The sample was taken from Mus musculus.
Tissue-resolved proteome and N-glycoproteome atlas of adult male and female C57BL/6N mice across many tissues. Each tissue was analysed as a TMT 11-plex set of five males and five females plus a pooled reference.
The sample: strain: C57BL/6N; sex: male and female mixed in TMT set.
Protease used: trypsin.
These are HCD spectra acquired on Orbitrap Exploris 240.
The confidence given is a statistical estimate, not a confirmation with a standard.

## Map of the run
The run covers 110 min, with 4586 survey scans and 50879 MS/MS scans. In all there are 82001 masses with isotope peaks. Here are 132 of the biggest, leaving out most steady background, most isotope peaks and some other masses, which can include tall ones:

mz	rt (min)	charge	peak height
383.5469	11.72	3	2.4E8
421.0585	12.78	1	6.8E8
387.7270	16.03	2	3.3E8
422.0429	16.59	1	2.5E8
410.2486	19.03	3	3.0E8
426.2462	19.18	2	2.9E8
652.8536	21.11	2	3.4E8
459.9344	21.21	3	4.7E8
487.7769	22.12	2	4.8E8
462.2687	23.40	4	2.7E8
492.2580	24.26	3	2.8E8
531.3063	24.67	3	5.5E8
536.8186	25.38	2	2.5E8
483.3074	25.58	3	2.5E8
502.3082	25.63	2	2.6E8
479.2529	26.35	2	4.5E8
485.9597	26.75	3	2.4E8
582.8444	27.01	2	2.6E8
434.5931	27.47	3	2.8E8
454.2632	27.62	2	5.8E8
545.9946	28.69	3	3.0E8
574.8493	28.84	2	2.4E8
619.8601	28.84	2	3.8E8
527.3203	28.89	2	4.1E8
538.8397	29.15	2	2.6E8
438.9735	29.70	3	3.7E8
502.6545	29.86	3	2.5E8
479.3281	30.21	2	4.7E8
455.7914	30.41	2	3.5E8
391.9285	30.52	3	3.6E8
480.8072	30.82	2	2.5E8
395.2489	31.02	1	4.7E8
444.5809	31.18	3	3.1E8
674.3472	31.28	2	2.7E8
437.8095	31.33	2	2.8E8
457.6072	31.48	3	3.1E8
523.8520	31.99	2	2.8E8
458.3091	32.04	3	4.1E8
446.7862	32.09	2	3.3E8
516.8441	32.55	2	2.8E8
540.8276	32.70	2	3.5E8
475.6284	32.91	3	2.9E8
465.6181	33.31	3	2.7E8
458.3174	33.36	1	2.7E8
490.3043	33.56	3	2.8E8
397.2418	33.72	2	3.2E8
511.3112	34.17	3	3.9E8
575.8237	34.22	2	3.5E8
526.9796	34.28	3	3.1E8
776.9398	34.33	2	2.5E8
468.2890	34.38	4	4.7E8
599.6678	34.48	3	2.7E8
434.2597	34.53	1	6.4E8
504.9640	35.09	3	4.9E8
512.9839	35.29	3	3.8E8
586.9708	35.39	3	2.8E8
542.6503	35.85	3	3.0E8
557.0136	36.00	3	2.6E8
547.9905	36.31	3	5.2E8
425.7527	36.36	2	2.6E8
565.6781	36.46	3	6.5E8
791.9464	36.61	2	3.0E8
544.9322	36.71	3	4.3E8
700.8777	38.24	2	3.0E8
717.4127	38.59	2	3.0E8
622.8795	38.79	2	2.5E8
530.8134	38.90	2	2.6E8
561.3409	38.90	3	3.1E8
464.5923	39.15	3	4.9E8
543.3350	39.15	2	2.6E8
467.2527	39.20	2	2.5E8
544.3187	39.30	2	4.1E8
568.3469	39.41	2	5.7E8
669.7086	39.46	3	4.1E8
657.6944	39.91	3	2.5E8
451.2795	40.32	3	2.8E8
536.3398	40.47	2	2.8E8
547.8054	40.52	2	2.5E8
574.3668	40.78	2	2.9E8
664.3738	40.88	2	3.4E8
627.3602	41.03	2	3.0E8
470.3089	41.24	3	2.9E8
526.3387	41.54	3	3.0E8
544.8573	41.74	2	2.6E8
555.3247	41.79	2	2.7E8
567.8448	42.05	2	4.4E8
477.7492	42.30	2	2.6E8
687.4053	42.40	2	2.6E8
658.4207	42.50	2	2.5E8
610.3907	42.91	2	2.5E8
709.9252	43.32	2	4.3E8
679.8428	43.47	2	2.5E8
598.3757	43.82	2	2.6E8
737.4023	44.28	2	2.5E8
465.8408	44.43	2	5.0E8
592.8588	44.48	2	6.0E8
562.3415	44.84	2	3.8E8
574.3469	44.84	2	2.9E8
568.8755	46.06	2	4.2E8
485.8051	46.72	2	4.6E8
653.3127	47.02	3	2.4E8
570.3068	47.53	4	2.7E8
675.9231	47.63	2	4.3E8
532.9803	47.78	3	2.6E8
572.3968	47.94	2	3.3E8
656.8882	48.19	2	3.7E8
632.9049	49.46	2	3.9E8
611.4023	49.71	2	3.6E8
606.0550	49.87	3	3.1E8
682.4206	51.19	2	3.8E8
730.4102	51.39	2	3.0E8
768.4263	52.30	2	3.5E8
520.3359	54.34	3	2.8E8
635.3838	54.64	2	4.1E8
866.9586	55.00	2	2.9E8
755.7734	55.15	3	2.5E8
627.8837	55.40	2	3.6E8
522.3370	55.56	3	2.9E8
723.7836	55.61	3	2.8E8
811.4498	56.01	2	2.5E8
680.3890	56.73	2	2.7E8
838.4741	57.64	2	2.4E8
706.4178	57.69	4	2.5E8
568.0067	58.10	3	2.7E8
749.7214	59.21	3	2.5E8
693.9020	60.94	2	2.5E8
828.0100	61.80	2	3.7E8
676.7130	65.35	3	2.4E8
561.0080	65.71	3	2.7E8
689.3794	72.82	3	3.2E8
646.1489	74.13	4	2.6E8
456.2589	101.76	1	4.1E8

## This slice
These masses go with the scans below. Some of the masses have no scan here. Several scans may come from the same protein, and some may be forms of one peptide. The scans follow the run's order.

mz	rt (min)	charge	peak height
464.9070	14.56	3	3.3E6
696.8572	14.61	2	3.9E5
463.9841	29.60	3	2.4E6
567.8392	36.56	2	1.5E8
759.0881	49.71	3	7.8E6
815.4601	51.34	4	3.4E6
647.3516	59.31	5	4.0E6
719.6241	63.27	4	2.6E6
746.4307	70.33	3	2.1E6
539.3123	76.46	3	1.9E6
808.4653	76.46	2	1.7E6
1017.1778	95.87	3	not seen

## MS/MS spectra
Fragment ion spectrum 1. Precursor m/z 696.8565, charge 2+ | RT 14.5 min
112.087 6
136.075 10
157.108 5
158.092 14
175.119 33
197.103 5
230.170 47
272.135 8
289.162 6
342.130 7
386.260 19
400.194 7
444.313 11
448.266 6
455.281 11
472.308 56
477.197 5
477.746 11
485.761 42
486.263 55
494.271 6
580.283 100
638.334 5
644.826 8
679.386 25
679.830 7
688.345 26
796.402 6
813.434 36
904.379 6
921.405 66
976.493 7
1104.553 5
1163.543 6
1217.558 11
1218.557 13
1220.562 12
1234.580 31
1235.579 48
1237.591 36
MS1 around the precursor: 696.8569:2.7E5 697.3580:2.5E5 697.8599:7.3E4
Assignments: 580.283 y5+, 921.405 y8+, 472.308 b2+, 230.170 cleaved tag, 813.434 b5+, 175.119 y1+, 688.345 parent-NH3++, 158.092 y1-NH3+, 444.313 a2+, 455.281 b2-NH3+, 136.075 imm(Y), 272.135 y3-NH3+, 976.493 b6+, 400.194 y4-NH3+, 342.130 PED internal, 796.402 b5-NH3+, 112.087 imm(R-NH3), 289.162 y3+, 904.379 y8-NH3+, 1104.553 b7+, 157.108 y1-H2O+
Peptide: NK(+229.16)PEDYQGGR
ID confidence: 0.99
Other contenders: n/a
Protein: Protein disulfide-isomerase A6 (Pdia6, Q922R8)

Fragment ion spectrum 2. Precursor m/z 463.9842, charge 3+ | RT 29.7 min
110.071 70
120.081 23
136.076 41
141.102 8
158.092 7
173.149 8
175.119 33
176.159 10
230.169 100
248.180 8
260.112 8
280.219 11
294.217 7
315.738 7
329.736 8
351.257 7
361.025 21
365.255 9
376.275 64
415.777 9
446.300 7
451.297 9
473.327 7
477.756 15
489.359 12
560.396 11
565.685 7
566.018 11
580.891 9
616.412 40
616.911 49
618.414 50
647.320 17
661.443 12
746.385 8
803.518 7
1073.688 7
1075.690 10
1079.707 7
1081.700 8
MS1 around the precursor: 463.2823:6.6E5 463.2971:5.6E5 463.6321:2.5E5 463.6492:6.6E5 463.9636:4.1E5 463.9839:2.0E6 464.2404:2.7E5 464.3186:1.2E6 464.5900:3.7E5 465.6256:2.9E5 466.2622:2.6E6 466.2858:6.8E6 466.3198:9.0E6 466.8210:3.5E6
Assignments: 230.169 cleaved tag, 376.275 y1+, 489.359 y2+, 661.443 y4+, 560.396 y3+, 415.777 b4++, 451.297 b5++, 365.255 b3++, 329.736 b2++, 294.217 b1++, 803.518 y6+
Peptide: (+229.16)-K(+229.16)AATALK(+229.16)
ID confidence: 0.99
Other contenders: n/a
Protein: Protein disulfide-isomerase A6 (Pdia6, Q922R8)

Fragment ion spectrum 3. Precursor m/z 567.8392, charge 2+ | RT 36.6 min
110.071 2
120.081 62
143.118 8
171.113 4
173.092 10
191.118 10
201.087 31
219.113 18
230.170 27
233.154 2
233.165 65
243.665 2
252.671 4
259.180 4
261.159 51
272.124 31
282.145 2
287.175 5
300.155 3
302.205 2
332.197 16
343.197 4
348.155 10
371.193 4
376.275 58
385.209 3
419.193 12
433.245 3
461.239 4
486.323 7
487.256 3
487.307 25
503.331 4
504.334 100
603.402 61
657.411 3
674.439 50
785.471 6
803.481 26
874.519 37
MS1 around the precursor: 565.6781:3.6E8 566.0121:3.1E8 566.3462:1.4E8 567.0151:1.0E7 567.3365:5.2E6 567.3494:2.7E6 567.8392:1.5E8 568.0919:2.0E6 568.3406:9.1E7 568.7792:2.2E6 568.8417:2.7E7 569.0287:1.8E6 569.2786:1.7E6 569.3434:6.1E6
Assignments: 504.334 y2+, 233.165 a2+, 120.081 imm(F), 603.402 y3+, 376.275 y1+, 261.159 b2+, 674.439 y4+, 874.519 y6+, 272.124 AEA internal, 201.087 AE internal, 230.170 cleaved tag, 803.481 y5+, 487.307 y2-NH3+, 219.113 FA internal, 332.197 b3+, 419.193 FAEA internal, 348.155 FAE internal, 191.118 FA-CO internal, 173.092 AE-CO internal, 143.118 AV-CO internal, 486.323 y2-H2O+, 785.471 y5-H2O+, 171.113 AV internal, 461.239 b4+, 371.193 AEAV internal, 433.245 a4+, 657.411 y4-NH3+, 300.155 EAV internal, 282.145 EAV-H2O internal
Peptide: LFAEAVQK(+229.16)
ID confidence: 0.99
Other contenders: n/a
Protein: Carbamoyl-phosphate synthase [ammonia], mitochondrial (Cps1, Q8C196)

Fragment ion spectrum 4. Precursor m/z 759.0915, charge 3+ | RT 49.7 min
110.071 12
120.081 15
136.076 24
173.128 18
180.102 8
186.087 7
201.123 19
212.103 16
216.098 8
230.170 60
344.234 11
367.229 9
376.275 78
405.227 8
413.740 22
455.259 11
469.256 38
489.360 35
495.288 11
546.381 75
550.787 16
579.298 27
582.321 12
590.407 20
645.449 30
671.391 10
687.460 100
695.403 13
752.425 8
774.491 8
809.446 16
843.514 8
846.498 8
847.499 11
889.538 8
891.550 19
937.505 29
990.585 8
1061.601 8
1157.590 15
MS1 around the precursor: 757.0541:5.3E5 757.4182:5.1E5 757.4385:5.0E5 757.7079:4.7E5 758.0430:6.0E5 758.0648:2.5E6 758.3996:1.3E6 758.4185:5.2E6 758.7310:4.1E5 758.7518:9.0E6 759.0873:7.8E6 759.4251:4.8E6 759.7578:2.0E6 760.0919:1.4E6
Assignments: 687.460 y4+, 376.275 y1+, 230.170 cleaved tag, 469.256 b7++, 489.360 y2+, 937.505 b7+, 579.298 b9++, 136.076 imm(Y), 590.407 y3+, 891.550 y6+, 201.123 SL internal, 173.128 SL-CO internal, 809.446 b6+, 550.787 b8++, 1157.590 b9+, 120.081 imm(F), 695.403 b4+, 110.071 imm(H), 582.321 b3+, 495.288 b2+, 344.234 y4++, 367.229 b1+, 752.425 b5+, 216.098 QS internal, 405.227 b6++, 186.087 GQ internal
Peptide: (+229.16)-HQSLGGQYGVQGFPTIK(+229.16)
ID confidence: 0.99
Other contenders: n/a
Protein: Protein disulfide-isomerase A6 (Pdia6, Q922R8)

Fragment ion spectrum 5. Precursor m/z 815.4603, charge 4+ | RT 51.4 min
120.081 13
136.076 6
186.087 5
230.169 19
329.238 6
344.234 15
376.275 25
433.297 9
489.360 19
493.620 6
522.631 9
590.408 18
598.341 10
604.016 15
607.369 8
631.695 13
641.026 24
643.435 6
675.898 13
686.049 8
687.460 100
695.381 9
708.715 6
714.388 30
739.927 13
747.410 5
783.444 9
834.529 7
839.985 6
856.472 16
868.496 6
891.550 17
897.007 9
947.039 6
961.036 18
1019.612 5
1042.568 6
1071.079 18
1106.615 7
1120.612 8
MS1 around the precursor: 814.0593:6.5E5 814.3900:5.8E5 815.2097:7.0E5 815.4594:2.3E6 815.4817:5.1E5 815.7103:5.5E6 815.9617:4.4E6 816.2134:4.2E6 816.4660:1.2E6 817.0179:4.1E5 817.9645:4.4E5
Against scan 4, this peptide measures about 983.56 Da heavier. Shared peaks include that scan's y1+, y2+, y3+, y4+, y4++ and y6+. Shifted by that mass, divided by the ion's charge: that scan's b6++ to 897.007 (b14++ here), b7++ to 961.036 (b15++ here), b8++ to 1042.568 (b16++ here), b9++ to 1071.079 (b17++ here).
Assignments: 687.460 y4+, 714.388 b17+++, 376.275 y1+, 641.026 b15+++, 489.360 y2+, 230.169 cleaved tag, 1071.079 b17++, 961.036 b15++, 590.408 y3+, 891.550 y6+, 856.472 b7+, 344.234 y4++, 675.898 b9++, 739.927 b10++, 120.081 imm(F), 598.341 b14+++, 522.631 b11+++, 783.444 b11++, 897.007 b14++, 695.381 b16+++, 1120.612 b18++, 607.369 b8++, 834.529 y5+, 493.620 b10+++, 136.076 imm(Y), 868.496 b13++, 839.985 b12++, 329.238 b1+, 1042.568 b16++, 747.410 b18+++, 186.087 NA internal, 1019.612 y7+
Peptide: (+229.16)-VGAVNADK(+229.16)HQSLGGQYGVQGFPTIK(+229.16)
ID confidence: 0.99
Other contenders: n/a
Protein: Protein disulfide-isomerase A6 (Pdia6, Q922R8)

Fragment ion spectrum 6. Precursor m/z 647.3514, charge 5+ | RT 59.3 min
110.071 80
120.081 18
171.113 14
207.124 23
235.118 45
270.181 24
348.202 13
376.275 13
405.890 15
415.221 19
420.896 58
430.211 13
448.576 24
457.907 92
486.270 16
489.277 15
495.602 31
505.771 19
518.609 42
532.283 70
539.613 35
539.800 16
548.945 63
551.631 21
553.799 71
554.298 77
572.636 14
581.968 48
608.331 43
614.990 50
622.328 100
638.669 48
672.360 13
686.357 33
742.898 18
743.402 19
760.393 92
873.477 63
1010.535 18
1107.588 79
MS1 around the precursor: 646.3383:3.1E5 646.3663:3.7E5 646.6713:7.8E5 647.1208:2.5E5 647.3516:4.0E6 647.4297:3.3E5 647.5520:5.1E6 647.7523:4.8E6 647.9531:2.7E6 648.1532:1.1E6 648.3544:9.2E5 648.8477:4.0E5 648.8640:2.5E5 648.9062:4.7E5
Assignments: 622.328 b6++, 760.393 y8+, 457.907 b7+++, 110.071 imm(H), 1107.588 y11+, 554.298 y11++, 553.799 b5++, 532.283 y6+, 548.945 b9+++, 873.477 y9+, 614.990 b11+++, 638.669 b12+++, 581.968 b10+++, 235.118 PH internal, 686.357 b7++, 495.602 b8+++, 270.181 VVA internal, 207.124 PH-CO internal, 743.402 b8++ isotope, 505.771 y10++, 415.221 b6+++, 1010.535 y10+, 742.898 b8++, 489.277 b4++, 171.113 VA internal, 348.202 LPH internal, 430.211 C(+57.02)VVA internal
Peptide: (+229.16)-K(+229.16)TC(+57.02)EEHQLC(+57.02)VVAVLPHILDTGAAGR
ID confidence: 0.99
Other contenders: n/a
Protein: Protein disulfide-isomerase A6 (Pdia6, Q922R8)

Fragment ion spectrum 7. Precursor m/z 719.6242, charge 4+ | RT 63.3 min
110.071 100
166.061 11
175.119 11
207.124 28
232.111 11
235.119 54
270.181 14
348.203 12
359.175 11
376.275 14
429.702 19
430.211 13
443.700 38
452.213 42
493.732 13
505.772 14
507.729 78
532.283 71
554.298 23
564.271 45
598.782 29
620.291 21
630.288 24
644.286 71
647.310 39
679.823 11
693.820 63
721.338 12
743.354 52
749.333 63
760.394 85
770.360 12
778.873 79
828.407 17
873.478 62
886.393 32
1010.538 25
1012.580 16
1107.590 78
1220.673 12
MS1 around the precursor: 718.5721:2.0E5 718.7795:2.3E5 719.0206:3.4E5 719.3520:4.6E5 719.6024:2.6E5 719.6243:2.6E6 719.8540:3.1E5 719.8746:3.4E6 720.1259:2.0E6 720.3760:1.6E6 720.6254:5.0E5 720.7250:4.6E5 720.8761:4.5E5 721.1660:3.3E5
Compared with scan 6, this peptide measures about 357.25 Da lighter. Shared peaks include scan 6's y6+, y8+, y9+, y10+, y10++, y11+ and y11++. Shifted by that mass, divided by the ion's charge: scan 6's b6++ to 443.700 (b5++ here), b7++ to 507.729 (b6++ here), b8++ to 564.271 (b7++ here).
Assignments: 110.071 imm(H), 760.394 y8+, 778.873 b11++, 1107.590 y11+, 507.729 b6++, 532.283 y6+, 644.286 b8++, 693.820 b9++, 749.333 b4+, 873.478 y9+, 235.119 PH internal, 743.354 b10++, 564.271 b7++, 647.310 y7+, 443.700 b5++, 886.393 b5+, 207.124 PH-CO internal, 1010.538 y10+, 630.288 y7-NH3+, 554.298 y11++, 620.291 b3+, 828.407 b12++, 505.772 y10++, 270.181 VVA internal, 430.211 C(+57.02)VVA internal, 770.360 b11-NH3++, 721.338 a4+, 1220.673 y12+, 348.203 LPH internal, 175.119 y1+, 359.175 C(+57.02)VV internal
Peptide: (+229.16)-TC(+57.02)EEHQLC(+57.02)VVAVLPHILDTGAAGR
ID confidence: 0.99
Other contenders: n/a
Protein: Protein disulfide-isomerase A6 (Pdia6, Q922R8)

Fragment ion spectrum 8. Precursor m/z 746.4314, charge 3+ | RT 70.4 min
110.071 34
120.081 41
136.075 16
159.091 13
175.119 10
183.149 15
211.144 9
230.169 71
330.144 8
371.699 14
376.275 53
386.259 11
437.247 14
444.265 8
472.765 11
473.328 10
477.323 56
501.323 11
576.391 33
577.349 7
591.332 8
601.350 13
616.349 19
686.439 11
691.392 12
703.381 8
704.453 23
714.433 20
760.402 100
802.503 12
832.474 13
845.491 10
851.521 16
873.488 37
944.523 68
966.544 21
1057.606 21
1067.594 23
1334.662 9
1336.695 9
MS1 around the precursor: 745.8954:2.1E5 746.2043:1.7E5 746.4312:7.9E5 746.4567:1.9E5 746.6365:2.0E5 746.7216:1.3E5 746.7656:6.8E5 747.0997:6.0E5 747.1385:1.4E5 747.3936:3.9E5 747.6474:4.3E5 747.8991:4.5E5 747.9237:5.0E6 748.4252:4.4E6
Assignments: 760.402 b6+, 230.169 cleaved tag, 944.523 b8+, 477.323 y2+, 376.275 y1+, 120.081 imm(F), 873.488 b7+, 576.391 y3+, 1067.594 y7+, 704.453 y4+, 1057.606 b9+, 966.544 y6+, 616.349 b4+, 851.521 y5+, 501.323 b3+, 686.439 y4-H2O+, 473.328 a3+, 845.491 a7+, 703.381 b5+
Peptide: (+229.16)-TAVDSGIALLTN(+0.98)FQVTK(+229.16)
ID confidence: 0.99
Other contenders: n/a
Protein: Carbamoyl-phosphate synthase [ammonia], mitochondrial (Cps1, Q8C196)

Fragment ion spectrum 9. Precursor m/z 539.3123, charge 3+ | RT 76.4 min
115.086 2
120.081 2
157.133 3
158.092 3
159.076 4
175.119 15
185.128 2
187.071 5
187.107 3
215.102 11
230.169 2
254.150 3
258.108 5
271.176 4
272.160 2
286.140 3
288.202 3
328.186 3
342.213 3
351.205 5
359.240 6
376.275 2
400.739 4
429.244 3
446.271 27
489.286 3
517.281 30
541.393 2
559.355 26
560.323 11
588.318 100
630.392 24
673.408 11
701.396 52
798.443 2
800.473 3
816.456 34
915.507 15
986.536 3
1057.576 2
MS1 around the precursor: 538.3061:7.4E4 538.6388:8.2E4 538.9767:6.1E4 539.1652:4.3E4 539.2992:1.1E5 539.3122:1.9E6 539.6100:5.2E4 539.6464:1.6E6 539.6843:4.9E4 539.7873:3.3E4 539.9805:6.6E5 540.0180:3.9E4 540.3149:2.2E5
Assignments: 588.318 b4+, 701.396 b5+, 816.456 y8+, 517.281 b3+, 446.271 y4+, 559.355 y5+, 630.392 y6+, 175.119 y1+, 215.102 VD internal, 560.323 a4+, 673.408 a5+, 359.240 y3+, 187.071 GE internal, 258.108 GEA internal, 271.176 y2-NH3+, 159.076 SA internal, 800.473 b6+, 254.150 ALS-H2O internal, 489.286 a3+, 286.140 VDA internal, 986.536 b8+, 157.133 AI-CO internal, 187.107 VD-CO internal, 342.213 y3-NH3+, 429.244 y4-NH3+, 288.202 y2+, 158.092 y1-NH3+, 328.186 IVD internal, 185.128 AI internal, 1057.576 b9+, 798.443 y8-H2O+, 230.169 cleaved tag, 272.160 ALS internal
Peptide: (+229.16)-TGEAIVDAALSALR
ID confidence: 0.99
Other contenders: n/a
Protein: Protein disulfide-isomerase A6 (Pdia6, Q922R8)

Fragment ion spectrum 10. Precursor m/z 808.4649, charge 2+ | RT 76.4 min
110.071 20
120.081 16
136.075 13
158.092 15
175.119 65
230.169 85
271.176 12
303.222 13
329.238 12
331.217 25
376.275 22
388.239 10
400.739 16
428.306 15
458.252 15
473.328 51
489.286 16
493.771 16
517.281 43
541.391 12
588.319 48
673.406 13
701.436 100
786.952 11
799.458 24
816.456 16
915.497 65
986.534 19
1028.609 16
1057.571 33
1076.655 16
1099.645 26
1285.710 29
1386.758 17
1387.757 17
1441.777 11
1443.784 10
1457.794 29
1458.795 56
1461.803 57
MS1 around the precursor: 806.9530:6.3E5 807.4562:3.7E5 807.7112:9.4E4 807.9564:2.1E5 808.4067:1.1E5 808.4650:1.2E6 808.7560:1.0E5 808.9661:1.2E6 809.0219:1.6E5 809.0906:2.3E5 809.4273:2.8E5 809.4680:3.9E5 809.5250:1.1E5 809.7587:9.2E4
Same neutral mass as scan 9, in a different charge state and at about the same time. Shared peaks include that scan's b3+, b4+, b8+, b9+, y1+ and y8+.
Assignments: 701.436 y7+, 230.169 cleaved tag, 175.119 y1+, 915.497 b7+, 588.319 b4+, 517.281 b3+, 1057.571 b9+, 1285.710 y13+, 1099.645 y11+, 331.217 b1+, 799.458 parent-H2O++, 986.534 b8+, 816.456 y8+, 489.286 a3+, 1028.609 y10+, 158.092 y1-NH3+, 303.222 a1+, 271.176 y2-NH3+, 388.239 b2+
Peptide: (+229.16)-TGEAIVDAALSALR
ID confidence: 0.99
Other contenders: n/a
Protein: Protein disulfide-isomerase A6 (Pdia6, Q922R8)

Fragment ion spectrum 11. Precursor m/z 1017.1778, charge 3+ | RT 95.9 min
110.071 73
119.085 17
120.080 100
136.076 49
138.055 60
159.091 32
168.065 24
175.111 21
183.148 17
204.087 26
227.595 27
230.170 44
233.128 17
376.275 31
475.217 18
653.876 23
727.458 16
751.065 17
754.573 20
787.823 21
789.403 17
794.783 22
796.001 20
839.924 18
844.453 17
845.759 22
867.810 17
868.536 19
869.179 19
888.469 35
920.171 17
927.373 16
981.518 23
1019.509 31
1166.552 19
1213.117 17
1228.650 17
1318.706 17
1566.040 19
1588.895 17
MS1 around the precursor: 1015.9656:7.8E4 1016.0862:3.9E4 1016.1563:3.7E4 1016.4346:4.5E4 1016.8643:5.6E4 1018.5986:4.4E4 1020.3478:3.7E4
Assignments: no ion series assigned
Peptide: unknown

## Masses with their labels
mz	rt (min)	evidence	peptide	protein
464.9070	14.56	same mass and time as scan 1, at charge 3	NK(+229.16)PEDYQGGR	Pdia6
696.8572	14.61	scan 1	NK(+229.16)PEDYQGGR	Pdia6
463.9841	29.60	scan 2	(+229.16)-K(+229.16)AATALK(+229.16)	Pdia6
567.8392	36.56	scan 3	LFAEAVQK(+229.16)	Cps1
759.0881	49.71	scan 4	(+229.16)-HQSLGGQYGVQGFPTIK(+229.16)	Pdia6
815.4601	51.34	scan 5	(+229.16)-VGAVNADK(+229.16)HQSLGGQYGVQGFPTIK(+229.16)	Pdia6
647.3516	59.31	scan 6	(+229.16)-K(+229.16)TC(+57.02)EEHQLC(+57.02)VVAVLPHILDTGAAGR	Pdia6
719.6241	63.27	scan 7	(+229.16)-TC(+57.02)EEHQLC(+57.02)VVAVLPHILDTGAAGR	Pdia6
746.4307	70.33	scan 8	(+229.16)-TAVDSGIALLTN(+0.98)FQVTK(+229.16)	Cps1
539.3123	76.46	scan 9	(+229.16)-TGEAIVDAALSALR	Pdia6
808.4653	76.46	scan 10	(+229.16)-TGEAIVDAALSALR	Pdia6
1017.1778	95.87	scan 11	unassigned	-

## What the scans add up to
- Scans 1, 2, 4, 5, 6, 7, 9 and 10: 7 peptides of Protein disulfide-isomerase A6 (Pdia6, Q922R8). These scans cover residues 67-73, 78-102, 109-132 and 289-313 of its 440 residues.
- Scans 3 and 8: 2 peptides of Carbamoyl-phosphate synthase [ammonia], mitochondrial (Cps1, Q8C196). These scans cover residues 1455-1479 of its 1500 residues.